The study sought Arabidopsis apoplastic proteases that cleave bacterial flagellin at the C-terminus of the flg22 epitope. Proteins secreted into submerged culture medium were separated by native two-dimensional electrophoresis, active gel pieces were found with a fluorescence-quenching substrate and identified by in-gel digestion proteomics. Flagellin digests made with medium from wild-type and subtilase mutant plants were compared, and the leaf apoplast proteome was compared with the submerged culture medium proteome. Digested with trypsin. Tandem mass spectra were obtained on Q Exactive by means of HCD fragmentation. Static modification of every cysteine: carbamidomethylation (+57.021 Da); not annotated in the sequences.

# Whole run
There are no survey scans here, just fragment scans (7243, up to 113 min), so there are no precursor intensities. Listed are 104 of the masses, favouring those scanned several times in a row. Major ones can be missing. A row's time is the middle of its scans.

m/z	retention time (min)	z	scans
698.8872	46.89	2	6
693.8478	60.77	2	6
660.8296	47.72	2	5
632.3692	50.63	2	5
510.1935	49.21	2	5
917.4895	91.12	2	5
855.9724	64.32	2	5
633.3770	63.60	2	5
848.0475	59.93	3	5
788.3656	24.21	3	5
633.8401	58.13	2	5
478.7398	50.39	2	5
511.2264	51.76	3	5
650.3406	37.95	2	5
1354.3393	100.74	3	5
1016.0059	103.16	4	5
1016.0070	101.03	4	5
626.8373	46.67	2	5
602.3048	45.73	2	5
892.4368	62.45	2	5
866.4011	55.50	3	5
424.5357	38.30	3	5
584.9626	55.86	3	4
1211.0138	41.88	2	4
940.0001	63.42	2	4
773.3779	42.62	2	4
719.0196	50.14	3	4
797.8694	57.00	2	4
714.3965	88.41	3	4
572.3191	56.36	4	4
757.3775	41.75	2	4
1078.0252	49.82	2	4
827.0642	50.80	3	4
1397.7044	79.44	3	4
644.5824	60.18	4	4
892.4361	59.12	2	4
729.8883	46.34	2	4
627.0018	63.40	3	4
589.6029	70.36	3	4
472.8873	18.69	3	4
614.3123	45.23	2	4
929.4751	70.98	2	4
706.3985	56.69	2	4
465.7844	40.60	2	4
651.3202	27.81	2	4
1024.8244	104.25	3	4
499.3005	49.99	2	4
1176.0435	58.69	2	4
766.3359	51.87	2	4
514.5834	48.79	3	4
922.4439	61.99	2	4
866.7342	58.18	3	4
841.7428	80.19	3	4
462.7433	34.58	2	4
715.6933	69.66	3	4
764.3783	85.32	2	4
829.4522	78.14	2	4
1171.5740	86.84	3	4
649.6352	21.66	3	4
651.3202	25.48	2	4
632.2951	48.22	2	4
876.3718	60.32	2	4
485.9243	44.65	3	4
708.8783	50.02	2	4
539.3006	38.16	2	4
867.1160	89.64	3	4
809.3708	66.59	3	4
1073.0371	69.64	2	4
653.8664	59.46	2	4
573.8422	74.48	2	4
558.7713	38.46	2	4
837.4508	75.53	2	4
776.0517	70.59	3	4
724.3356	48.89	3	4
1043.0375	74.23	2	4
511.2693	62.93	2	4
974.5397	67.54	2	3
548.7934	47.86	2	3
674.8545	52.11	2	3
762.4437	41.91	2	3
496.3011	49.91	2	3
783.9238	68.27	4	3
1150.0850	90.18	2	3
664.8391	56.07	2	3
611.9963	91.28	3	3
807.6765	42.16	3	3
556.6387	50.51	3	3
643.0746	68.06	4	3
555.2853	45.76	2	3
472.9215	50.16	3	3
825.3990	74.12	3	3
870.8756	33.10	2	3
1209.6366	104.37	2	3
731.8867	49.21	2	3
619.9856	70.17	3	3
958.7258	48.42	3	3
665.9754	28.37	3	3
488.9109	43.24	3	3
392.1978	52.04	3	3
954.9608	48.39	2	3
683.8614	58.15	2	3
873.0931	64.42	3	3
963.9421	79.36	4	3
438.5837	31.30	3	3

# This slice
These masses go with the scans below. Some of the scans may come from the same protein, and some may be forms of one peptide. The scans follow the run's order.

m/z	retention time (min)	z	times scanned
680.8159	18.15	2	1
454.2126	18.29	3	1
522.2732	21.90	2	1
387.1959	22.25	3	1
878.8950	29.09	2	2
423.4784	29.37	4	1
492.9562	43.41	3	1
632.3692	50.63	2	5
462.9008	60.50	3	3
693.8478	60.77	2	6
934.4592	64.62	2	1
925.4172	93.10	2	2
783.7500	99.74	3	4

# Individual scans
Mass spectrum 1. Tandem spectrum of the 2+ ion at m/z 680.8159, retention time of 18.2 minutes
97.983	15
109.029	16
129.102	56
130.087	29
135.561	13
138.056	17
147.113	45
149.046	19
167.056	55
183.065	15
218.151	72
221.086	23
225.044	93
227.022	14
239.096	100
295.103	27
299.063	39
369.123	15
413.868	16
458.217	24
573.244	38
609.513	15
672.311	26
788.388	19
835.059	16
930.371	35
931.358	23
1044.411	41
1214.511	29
Ranking:
#1 RWDDGANDNVAK [very strong]
Matched peaks: 147.113 (y1+) | 218.151 (y2+) | 788.388 (y8+) | 458.217 (b3+) | 573.244 (b4+) | 930.371 (b8+) | 1044.411 (b9+) | 1214.511 (b11+) | 129.102 (y1-H2O+) | 130.087 (y1-NH3+) | 672.311 (p-NH3++)

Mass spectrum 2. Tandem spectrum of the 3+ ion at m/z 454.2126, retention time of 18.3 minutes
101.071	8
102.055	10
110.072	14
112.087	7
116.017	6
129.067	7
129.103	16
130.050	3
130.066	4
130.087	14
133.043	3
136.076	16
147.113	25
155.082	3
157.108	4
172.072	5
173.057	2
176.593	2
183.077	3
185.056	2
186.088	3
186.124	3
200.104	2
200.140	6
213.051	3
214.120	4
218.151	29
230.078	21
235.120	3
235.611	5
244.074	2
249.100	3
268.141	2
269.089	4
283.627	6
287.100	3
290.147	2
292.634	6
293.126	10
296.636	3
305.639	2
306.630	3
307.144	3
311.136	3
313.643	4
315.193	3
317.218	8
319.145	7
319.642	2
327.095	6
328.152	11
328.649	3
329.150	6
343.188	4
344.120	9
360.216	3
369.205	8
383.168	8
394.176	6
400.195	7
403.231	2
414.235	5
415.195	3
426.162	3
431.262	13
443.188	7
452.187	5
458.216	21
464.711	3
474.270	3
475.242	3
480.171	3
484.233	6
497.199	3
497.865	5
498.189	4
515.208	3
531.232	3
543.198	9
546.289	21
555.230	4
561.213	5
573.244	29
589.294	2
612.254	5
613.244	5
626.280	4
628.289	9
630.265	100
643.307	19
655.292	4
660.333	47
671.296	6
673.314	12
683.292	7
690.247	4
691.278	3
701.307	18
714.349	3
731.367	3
The same neutral mass as scan 1, in a different charge state and at about the same time. Recurring here: scan 1's b3+, b4+, y1+ and y2+.
Ranking:
#1 RWDDGANDNVAK [very strong]
Matched peaks: 147.113 (y1+) | 218.151 (y2+) | 317.218 (y3+) | 431.262 (y4+) | 546.289 (y5+) | 660.333 (y6+) | 731.367 (y7+) | 343.188 (b2+) | 458.216 (b3+) | 573.244 (b4+) | 630.265 (b5+) | 701.307 (b6+) | 129.103 (y1-H2O+) | 130.087 (y1-NH3+) | 200.140 (y2-H2O+) | 414.235 (y4-NH3+) | 643.307 (y6-NH3+) | 714.349 (y7-NH3+) | 555.230 (b4-H2O+) | 612.254 (b5-H2O+) | 613.244 (b5-NH3+) | 306.630 (b5-H2O++) | 683.292 (b6-H2O+) | 315.193 (a2+) | 101.071 (int GA-CO) | 129.067 (int GA) | 173.057 (int DG) | 186.088 (int AN) | 186.124 (int NV-CO) | 214.120 (int NV) | 230.078 (int ND) | 344.120 (int NDN) | 443.188 (int NDNV) | 112.087 (immonium R-NH3)

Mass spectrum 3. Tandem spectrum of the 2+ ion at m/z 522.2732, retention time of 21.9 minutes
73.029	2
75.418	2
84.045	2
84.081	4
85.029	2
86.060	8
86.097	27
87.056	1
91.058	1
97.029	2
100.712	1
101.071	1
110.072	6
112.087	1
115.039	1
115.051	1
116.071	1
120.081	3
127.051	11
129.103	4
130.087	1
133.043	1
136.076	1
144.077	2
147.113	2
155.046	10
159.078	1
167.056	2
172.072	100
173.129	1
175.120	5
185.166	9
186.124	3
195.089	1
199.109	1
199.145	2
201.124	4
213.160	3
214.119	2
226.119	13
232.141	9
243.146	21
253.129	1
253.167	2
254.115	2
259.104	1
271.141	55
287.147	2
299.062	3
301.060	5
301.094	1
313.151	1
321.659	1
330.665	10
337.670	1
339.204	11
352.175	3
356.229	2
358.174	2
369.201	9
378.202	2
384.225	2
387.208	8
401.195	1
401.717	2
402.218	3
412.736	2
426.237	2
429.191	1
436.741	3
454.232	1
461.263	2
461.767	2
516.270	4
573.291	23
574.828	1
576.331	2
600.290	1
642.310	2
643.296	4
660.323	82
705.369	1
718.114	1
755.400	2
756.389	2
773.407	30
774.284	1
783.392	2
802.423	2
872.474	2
Ranking:
#1 GNVISGFHGR [very strong]
Matched peaks: 175.120 (y1+) | 232.141 (y2+) | 369.201 (y3+) | 516.270 (y4+) | 573.291 (y5+) | 287.147 (y5++) | 660.323 (y6+) | 330.665 (y6++) | 773.407 (y7+) | 387.208 (y7++) | 872.474 (y8+) | 436.741 (y8++) | 172.072 (b2+) | 271.141 (b3+) | 384.225 (b4+) | 352.175 (y3-NH3+) | 642.310 (y6-H2O+) | 643.296 (y6-NH3+) | 321.659 (y6-H2O++) | 755.400 (y7-H2O+) | 378.202 (y7-H2O++) | 155.046 (b2-NH3+) | 253.129 (b3-H2O+) | 254.115 (b3-NH3+) | 454.232 (b5-NH3+) | 144.077 (a2+) | 243.146 (a3+) | 356.229 (a4+) | 173.129 (int IS-CO) | 185.166 (int VI-CO) | 186.124 (int NV-CO) | 195.089 (int HG) | 201.124 (int IS) | 213.160 (int VI) | 214.119 (int NV) | 429.191 (int SGFH) | 86.097 (immonium L/I) | 87.056 (immonium N) | 110.072 (immonium H) | 112.087 (immonium R-NH3) | 120.081 (immonium F)

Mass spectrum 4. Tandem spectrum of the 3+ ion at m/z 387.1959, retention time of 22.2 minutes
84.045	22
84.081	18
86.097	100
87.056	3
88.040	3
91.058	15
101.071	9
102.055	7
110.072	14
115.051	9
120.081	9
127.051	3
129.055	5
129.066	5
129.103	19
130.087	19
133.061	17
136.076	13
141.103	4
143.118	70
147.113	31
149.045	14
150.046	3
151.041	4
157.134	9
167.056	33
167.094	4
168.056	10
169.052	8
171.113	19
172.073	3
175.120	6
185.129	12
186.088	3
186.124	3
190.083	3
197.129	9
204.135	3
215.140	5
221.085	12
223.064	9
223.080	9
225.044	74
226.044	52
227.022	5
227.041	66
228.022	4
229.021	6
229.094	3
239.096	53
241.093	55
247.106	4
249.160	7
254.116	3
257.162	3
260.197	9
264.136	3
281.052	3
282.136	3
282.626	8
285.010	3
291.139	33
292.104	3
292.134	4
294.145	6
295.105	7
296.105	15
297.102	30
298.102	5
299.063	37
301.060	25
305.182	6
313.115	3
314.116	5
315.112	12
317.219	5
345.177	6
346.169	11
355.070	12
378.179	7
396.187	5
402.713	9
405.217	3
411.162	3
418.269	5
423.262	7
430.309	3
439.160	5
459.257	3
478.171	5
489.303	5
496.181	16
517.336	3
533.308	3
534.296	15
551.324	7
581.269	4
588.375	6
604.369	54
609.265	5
Ranking:
#1 GDHEGIQYIK [very strong]
Matched peaks: 147.113 (y1+) | 260.197 (y2+) | 423.262 (y3+) | 551.324 (y4+) | 439.160 (b4+) | 496.181 (b5+) | 609.265 (b6+) | 129.103 (y1-H2O+) | 130.087 (y1-NH3+) | 533.308 (y4-H2O+) | 534.296 (y4-NH3+) | 292.104 (b3-H2O+) | 478.171 (b5-H2O+) | 411.162 (a4+) | 581.269 (a6+) | 84.045 (immonium E-H2O) | 84.081 (immonium K-NH3) | 86.097 (immonium L/I) | 88.040 (immonium D) | 101.071 (immonium Q) | 102.055 (immonium E) | 110.072 (immonium H) | 136.076 (immonium Y)

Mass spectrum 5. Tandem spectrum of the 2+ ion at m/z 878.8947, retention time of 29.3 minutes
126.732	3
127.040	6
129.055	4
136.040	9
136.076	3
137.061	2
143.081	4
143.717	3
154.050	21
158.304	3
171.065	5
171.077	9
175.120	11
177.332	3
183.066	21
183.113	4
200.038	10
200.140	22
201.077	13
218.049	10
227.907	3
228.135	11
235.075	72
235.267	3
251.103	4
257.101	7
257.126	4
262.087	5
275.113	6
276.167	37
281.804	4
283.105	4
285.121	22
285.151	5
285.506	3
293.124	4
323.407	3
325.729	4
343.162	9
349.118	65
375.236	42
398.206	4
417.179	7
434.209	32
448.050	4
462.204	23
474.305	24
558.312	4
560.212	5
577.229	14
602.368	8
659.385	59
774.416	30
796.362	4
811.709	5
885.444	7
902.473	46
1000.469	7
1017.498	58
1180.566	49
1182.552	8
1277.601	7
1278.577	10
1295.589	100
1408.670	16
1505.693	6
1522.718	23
Ranking:
#1 SM[Oxidation]NIDYDQDGQVVTR [very strong]
Matched peaks: 175.120 (y1+) | 276.167 (y2+) | 375.236 (y3+) | 474.305 (y4+) | 602.368 (y5+) | 659.385 (y6+) | 774.416 (y7+) | 902.473 (y8+) | 1017.498 (y9+) | 1180.566 (y10+) | 1295.589 (y11+) | 1408.670 (y12+) | 1522.718 (y13+) | 235.075 (b2+) | 349.118 (b3+) | 462.204 (b4+) | 577.229 (b5+) | 885.444 (y8-NH3+) | 1000.469 (y9-NH3+) | 1505.693 (y13-NH3+) | 171.077 (b2-CH4SO+) | 285.121 (b3-CH4SO+) | 398.206 (b4-CH4SO+) | 434.209 (a4+) | 200.140 (int NI-CO) | 228.135 (int NI) | 262.087 (int M[Oxidation]N) | 343.162 (int NID) | 136.076 (immonium Y)

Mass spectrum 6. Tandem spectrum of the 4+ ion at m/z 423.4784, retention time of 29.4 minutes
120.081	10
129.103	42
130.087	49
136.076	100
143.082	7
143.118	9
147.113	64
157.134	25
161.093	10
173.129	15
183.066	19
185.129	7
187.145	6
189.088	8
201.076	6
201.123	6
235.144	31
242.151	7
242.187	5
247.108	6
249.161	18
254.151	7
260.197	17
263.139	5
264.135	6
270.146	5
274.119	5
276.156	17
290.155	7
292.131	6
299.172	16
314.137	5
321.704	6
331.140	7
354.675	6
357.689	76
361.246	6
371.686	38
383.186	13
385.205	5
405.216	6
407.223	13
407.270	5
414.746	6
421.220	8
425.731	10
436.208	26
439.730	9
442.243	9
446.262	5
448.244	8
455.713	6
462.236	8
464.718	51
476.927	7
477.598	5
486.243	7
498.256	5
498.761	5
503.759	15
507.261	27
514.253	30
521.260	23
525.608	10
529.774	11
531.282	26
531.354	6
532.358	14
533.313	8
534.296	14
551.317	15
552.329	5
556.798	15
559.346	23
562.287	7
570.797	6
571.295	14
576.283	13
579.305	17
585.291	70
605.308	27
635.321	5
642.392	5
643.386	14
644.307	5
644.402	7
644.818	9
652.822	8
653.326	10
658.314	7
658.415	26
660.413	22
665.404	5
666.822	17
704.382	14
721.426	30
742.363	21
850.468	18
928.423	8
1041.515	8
Compared with scan 4, this peptide measures about 531.32 Da heavier. Recurring here: that scan's y1+, y2+ and y4+.
Ranking:
#1 VYIRGDHEGIQYIK [very strong]
Matched peaks: 147.113 (y1+) | 260.197 (y2+) | 551.317 (y4+) | 721.426 (y6+) | 850.468 (y7+) | 476.927 (y12+++) | 531.282 (y13+++) | 263.139 (b2+) | 704.382 (b6+) | 421.220 (b7++) | 514.253 (b9++) | 570.797 (b10++) | 129.103 (y1-H2O+) | 130.087 (y1-NH3+) | 242.187 (y2-H2O+) | 533.313 (y4-H2O+) | 534.296 (y4-NH3+) | 571.295 (y10-H2O++) | 562.287 (b10-NH3++) | 235.144 (a2+) | 299.172 (int GIQ) | 405.216 (int IQY) | 442.243 (int IRGD) | 462.236 (int GIQY) | 136.076 (immonium Y)

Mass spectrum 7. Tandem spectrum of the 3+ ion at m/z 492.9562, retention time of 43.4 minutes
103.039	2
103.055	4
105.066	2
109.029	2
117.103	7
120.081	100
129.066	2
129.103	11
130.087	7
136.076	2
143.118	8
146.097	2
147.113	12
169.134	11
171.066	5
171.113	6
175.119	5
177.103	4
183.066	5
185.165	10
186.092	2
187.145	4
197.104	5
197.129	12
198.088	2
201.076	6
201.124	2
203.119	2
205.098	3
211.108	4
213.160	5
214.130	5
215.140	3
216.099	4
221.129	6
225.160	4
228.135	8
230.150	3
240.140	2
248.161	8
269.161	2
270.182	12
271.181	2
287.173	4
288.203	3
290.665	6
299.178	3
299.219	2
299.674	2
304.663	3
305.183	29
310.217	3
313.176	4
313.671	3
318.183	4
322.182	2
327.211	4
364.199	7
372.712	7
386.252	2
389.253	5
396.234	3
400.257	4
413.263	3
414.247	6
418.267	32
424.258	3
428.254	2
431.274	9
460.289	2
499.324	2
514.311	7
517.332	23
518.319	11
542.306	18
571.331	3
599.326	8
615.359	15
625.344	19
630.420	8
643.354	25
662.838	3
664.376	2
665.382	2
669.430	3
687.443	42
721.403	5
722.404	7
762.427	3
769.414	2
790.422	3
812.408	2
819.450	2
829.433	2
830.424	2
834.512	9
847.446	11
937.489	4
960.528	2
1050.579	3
Ranking:
#1 GRISQTFGLVIGTK [very strong]
Matched peaks: 147.113 (y1+) | 248.161 (y2+) | 305.183 (y3+) | 418.267 (y4+) | 517.332 (y5+) | 630.420 (y6+) | 687.443 (y7+) | 834.512 (y8+) | 214.130 (b2+) | 327.211 (b3+) | 414.247 (b4+) | 542.306 (b5+) | 643.354 (b6+) | 322.182 (b6++) | 790.422 (b7+) | 847.446 (b8+) | 960.528 (b9+) | 615.359 (b12++) | 129.103 (y1-H2O+) | 130.087 (y1-NH3+) | 230.150 (y2-H2O+) | 287.173 (y3-H2O+) | 400.257 (y4-H2O+) | 201.124 (y4-NH3++) | 499.324 (y5-H2O+) | 669.430 (y7-H2O+) | 197.104 (b2-NH3+) | 396.234 (b4-H2O+) | 625.344 (b6-H2O+) | 313.176 (b6-H2O++) | 829.433 (b8-H2O+) | 830.424 (b8-NH3+) | 299.219 (a3+) | 386.252 (a4+) | 514.311 (a5+) | 762.427 (a7+) | 819.450 (a8+) | 143.118 (int GL-CO) | 171.113 (int GL) | 177.103 (int FG-CO) | 185.165 (int LV-CO) | 198.088 (int SQ-H2O) | 205.098 (int FG) | 213.160 (int LV) | 216.099 (int SQ) | 270.182 (int GLV) | 318.183 (int FGL) | 120.081 (immonium F)
Probably mixed in: VQPVISQGFGATIR/3 at m/z 491.61, with 175.119 (y1+) | 228.135 (b2+) | 288.203 (y2+) | 389.253 (y3+) | 424.258 (b4+) | 460.289 (y4+) | 664.376 (y6+) | 721.403 (y7+)

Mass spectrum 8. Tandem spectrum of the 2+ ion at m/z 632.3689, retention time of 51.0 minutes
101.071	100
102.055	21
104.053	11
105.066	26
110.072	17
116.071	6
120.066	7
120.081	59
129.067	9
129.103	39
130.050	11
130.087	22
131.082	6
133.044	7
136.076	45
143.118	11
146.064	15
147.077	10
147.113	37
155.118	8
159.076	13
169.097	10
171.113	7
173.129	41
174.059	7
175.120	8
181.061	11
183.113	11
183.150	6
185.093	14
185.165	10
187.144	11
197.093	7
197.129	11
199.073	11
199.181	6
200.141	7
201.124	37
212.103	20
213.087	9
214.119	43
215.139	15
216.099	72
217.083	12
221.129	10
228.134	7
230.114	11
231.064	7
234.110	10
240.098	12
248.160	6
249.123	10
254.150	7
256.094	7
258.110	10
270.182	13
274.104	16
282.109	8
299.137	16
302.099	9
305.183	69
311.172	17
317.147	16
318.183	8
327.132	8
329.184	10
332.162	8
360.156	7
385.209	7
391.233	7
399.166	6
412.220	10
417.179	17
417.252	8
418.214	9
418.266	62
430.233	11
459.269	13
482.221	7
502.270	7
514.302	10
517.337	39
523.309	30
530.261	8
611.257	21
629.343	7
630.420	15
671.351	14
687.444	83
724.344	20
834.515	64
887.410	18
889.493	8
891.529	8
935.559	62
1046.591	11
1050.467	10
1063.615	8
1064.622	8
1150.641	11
Relative to scan 7, the neutral mass is about 213.12 Da lighter. Recurring here: scan 7's y1+, y2+, y3+, y4+, y5+, y6+, y7+ and y8+. Shifted by that mass: scan 7's b4+ to 201.124 (b2+ here), b5+ to 329.184 (b3+ here), b6+ to 430.233 (b4+ here).
Ranking:
#1 ISQTFGLVIGTK [very strong]
Matched peaks: 147.113 (y1+) | 248.160 (y2+) | 305.183 (y3+) | 418.266 (y4+) | 517.337 (y5+) | 630.420 (y6+) | 687.444 (y7+) | 834.515 (y8+) | 935.559 (y9+) | 1063.615 (y10+) | 1150.641 (y11+) | 201.124 (b2+) | 329.184 (b3+) | 430.233 (b4+) | 129.103 (y1-H2O+) | 130.087 (y1-NH3+) | 1046.591 (y10-NH3+) | 523.309 (y10-H2O++) | 183.113 (b2-H2O+) | 311.172 (b3-H2O+) | 412.220 (b4-H2O+) | 173.129 (a2+) | 131.082 (int GT-CO) | 143.118 (int GL-CO) | 159.076 (int GT) | 171.113 (int GL) | 212.103 (int QT-H2O) | 216.099 (int SQ) | 221.129 (int TF-CO) | 230.114 (int QT) | 249.123 (int TF) | 270.182 (int GLV) | 299.137 (int SQT-H2O) | 317.147 (int SQT) | 318.183 (int FGL) | 417.252 (int FGLV) | 101.071 (immonium Q) | 120.081 (immonium F) | 1064.622 (y10+ M+1)

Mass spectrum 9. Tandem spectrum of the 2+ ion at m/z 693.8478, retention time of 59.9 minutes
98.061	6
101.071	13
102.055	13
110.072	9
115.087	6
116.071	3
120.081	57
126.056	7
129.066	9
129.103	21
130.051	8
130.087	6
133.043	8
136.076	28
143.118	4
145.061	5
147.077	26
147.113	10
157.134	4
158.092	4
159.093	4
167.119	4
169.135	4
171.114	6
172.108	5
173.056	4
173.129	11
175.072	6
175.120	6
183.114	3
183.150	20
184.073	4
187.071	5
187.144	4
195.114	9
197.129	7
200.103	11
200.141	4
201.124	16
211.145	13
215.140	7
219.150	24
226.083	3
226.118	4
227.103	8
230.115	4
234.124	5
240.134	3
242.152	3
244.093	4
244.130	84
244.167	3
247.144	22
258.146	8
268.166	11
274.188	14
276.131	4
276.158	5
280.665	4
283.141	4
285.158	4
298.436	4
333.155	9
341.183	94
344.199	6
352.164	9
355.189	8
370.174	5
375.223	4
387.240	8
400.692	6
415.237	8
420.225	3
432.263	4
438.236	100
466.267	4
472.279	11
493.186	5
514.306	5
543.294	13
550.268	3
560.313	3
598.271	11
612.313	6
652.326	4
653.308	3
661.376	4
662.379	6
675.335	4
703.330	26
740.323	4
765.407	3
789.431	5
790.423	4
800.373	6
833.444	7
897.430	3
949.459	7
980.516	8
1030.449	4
Ranking:
#1 VFPIGFQCPPPQ [very strong]
Matched peaks: 147.077 (y1+) | 244.130 (y2+) | 341.183 (y3+) | 438.236 (y4+) | 598.271 (y5+) | 247.144 (b2+) | 344.199 (b3+) | 514.306 (b5+) | 661.376 (b6+) | 789.431 (b7+) | 949.459 (b8+) | 129.066 (y1-H2O+) | 130.051 (y1-NH3+) | 226.118 (y2-H2O+) | 227.103 (y2-NH3+) | 420.225 (y4-H2O+) | 219.150 (a2+) | 143.118 (int IG-CO) | 167.119 (int PP-CO) | 171.114 (int IG) | 183.150 (int PI-CO) | 195.114 (int PP) | 211.145 (int PI) | 268.166 (int PIG) | 333.155 (int GFQ) | 415.237 (int FPIG) | 493.186 (int GFQC) | 543.294 (int PIGFQ) | 703.330 (int PIGFQC) | 101.071 (immonium Q) | 120.081 (immonium F) | 133.043 (immonium C(cam))

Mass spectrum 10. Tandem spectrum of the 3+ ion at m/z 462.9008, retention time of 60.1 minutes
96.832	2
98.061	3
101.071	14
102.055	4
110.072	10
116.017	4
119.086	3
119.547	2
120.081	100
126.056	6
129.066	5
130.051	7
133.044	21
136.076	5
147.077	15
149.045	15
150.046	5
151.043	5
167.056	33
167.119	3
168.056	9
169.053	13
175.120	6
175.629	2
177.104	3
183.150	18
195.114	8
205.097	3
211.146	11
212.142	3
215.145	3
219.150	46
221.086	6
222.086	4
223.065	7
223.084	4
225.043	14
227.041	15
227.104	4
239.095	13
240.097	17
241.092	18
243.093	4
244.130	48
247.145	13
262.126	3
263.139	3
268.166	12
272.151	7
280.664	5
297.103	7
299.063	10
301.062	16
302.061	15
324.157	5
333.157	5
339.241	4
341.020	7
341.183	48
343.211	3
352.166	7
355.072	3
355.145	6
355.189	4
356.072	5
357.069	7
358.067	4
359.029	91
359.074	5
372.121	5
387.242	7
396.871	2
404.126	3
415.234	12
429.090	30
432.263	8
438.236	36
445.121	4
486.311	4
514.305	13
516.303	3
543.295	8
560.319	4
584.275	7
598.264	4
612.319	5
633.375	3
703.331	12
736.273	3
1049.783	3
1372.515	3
The same neutral mass as scan 9, in a different charge state and at about the same time. Recurring here: scan 9's b2+, b5+, y1+, y2+, y3+, y4+ and y5+.
Ranking:
#1 VFPIGFQCPPPQ [very strong]
Matched peaks: 147.077 (y1+) | 244.130 (y2+) | 341.183 (y3+) | 438.236 (y4+) | 598.264 (y5+) | 247.145 (b2+) | 514.305 (b5+) | 129.066 (y1-H2O+) | 130.051 (y1-NH3+) | 227.104 (y2-NH3+) | 324.157 (y3-NH3+) | 219.150 (a2+) | 486.311 (a5+) | 268.166 (int PIG) | 333.157 (int GFQ) | 355.145 (int CPP) | 415.234 (int FPIG) | 543.295 (int PIGFQ) | 101.071 (immonium Q) | 120.081 (immonium F) | 133.044 (immonium C(cam))

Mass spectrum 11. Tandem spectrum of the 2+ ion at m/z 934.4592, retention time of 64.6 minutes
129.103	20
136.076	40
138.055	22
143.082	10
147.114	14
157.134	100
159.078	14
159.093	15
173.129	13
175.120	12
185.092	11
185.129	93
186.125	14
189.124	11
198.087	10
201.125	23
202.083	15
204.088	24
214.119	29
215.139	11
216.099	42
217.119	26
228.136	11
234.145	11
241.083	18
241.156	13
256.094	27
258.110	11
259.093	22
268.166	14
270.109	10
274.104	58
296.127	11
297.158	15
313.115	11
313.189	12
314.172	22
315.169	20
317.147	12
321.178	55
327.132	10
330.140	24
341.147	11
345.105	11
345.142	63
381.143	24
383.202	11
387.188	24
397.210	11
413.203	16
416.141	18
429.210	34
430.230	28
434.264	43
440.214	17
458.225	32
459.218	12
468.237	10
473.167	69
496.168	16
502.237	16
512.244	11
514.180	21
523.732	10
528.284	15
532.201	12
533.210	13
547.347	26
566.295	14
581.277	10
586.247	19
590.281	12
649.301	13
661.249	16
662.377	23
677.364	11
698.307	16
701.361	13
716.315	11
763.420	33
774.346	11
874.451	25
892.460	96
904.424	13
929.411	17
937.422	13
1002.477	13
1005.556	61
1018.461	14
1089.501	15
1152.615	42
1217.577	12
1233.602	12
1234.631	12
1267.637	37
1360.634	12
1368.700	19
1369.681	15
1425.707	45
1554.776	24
Ranking:
#1 AIEEGTDFIETDILSSK [very strong]
Matched peaks: 147.114 (y1+) | 234.145 (y2+) | 321.178 (y3+) | 434.264 (y4+) | 547.347 (y5+) | 662.377 (y6+) | 763.420 (y7+) | 892.460 (y8+) | 1005.556 (y9+) | 1152.615 (y10+) | 1267.637 (y11+) | 1368.700 (y12+) | 1425.707 (y13+) | 1554.776 (y14+) | 185.129 (b2+) | 314.172 (b3+) | 716.315 (b7+) | 129.103 (y1-H2O+) | 217.119 (y2-NH3+) | 874.451 (y8-H2O+) | 698.307 (b7-H2O+) | 157.134 (a2+) | 256.094 (int GTD-H2O) | 274.104 (int GTD)

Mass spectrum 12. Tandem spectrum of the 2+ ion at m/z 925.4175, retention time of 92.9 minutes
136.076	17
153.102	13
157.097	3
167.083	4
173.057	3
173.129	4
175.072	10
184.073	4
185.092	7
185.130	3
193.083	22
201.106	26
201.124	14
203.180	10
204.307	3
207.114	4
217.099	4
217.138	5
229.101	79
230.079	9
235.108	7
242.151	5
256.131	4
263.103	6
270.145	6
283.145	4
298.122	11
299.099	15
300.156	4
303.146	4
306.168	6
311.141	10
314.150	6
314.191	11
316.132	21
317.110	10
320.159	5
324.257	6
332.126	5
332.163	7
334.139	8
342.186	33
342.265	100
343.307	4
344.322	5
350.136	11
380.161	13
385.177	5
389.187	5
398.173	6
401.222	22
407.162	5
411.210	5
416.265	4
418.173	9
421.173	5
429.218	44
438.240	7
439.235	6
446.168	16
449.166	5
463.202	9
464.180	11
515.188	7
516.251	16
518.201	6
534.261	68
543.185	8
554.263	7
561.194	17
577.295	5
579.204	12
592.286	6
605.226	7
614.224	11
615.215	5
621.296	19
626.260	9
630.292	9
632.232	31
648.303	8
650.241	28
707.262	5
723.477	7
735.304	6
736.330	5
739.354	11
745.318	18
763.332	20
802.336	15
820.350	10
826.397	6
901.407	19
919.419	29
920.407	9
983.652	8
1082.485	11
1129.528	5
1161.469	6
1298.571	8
Ranking:
#1 DGGSFDAIGVYFSPMISS [very strong]
Matched peaks: 193.083 (y2+) | 306.168 (y3+) | 534.261 (y5+) | 621.296 (y6+) | 173.057 (b2+) | 230.079 (b3+) | 317.110 (b4+) | 464.180 (b5+) | 579.204 (b6+) | 650.241 (b7+) | 763.332 (b8+) | 820.350 (b9+) | 919.419 (b10+) | 1082.485 (b11+) | 175.072 (y2-H2O+) | 516.251 (y5-H2O+) | 299.099 (b4-H2O+) | 446.168 (b5-H2O+) | 561.194 (b6-H2O+) | 632.232 (b7-H2O+) | 745.318 (b8-H2O+) | 802.336 (b9-H2O+) | 901.407 (b10-H2O+) | 1298.571 (b13-H2O+) | 242.151 (int AIG) | 298.122 (int SPM-H2O) | 300.156 (int DAI) | 314.150 (int FSP-H2O) | 316.132 (int SPM) | 332.126 (int SFD-H2O) | 332.163 (int FSP) | 334.139 (int FDA) | 342.186 (int PMI) | 350.136 (int SFD) | 380.161 (int YFS-H2O) | 398.173 (int YFS) | 407.162 (int GSFD) | 421.173 (int SFDA) | 429.218 (int SPMI) | 463.202 (int FSPM) | 136.076 (immonium Y)

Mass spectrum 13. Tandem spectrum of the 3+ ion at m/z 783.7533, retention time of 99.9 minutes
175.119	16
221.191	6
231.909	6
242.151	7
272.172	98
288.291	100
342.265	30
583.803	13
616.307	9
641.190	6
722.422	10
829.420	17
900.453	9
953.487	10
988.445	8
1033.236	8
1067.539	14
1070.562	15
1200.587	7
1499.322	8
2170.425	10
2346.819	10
Ranking:
#1 NPLQLGVCANVLGLANVTAGDPR [strong]
Matched peaks: 175.119 (y1+) | 272.172 (y2+) | 616.307 (y6+) | 829.420 (y8+) | 900.453 (y9+) | 1070.562 (y11+) | 722.422 (b7+) | 953.487 (b9+) | 1067.539 (b10+) | 242.151 (int LQ)

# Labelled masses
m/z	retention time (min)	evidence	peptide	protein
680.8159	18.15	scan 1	RWDDGANDNVAK	JAL8
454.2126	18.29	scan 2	RWDDGANDNVAK	JAL8
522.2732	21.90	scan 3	GNVISGFHGR	JAL8
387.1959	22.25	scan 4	GDHEGIQYIK	JAL8
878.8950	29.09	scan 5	SM[Oxidation]NIDYDQDGQVVTR	JAL8
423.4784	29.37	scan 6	VYIRGDHEGIQYIK	JAL8
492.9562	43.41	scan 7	GRISQTFGLVIGTK	JAL8
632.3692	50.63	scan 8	ISQTFGLVIGTK	JAL8
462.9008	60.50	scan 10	VFPIGFQCPPPQ	Bifunctional inhibitor/lipid-transfer protein/seed storage 2S albumin superfamily protein (Q9SUX0)
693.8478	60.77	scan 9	VFPIGFQCPPPQ	Bifunctional inhibitor/lipid-transfer protein/seed storage 2S albumin superfamily protein (Q9SUX0)
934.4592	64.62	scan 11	AIEEGTDFIETDILSSK	GDPD5
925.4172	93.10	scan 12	DGGSFDAIGVYFSPMISS	JAL8
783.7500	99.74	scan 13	NPLQLGVCANVLGLANVTAGDPR	Bifunctional inhibitor/lipid-transfer protein/seed storage 2S albumin superfamily protein (Q9SUX0)

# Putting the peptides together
- Scans 1, 2, 3, 4, 5, 6, 7, 8 and 12: 8 peptides of Jacalin-related lectin 8 (JAL8, F4IB94, Arabidopsis thaliana). These scans cover residues 36-61, 203-217, 266-279 and 286-313 of its 313 residues.
- Scans 9, 10 and 13: 2 peptides of Bifunctional inhibitor/lipid-transfer protein/seed storage 2S albumin superfamily protein (At4g22490, Q9SUX0, Arabidopsis thaliana). These scans cover residues 40-62 and 109-120 of its 120 residues.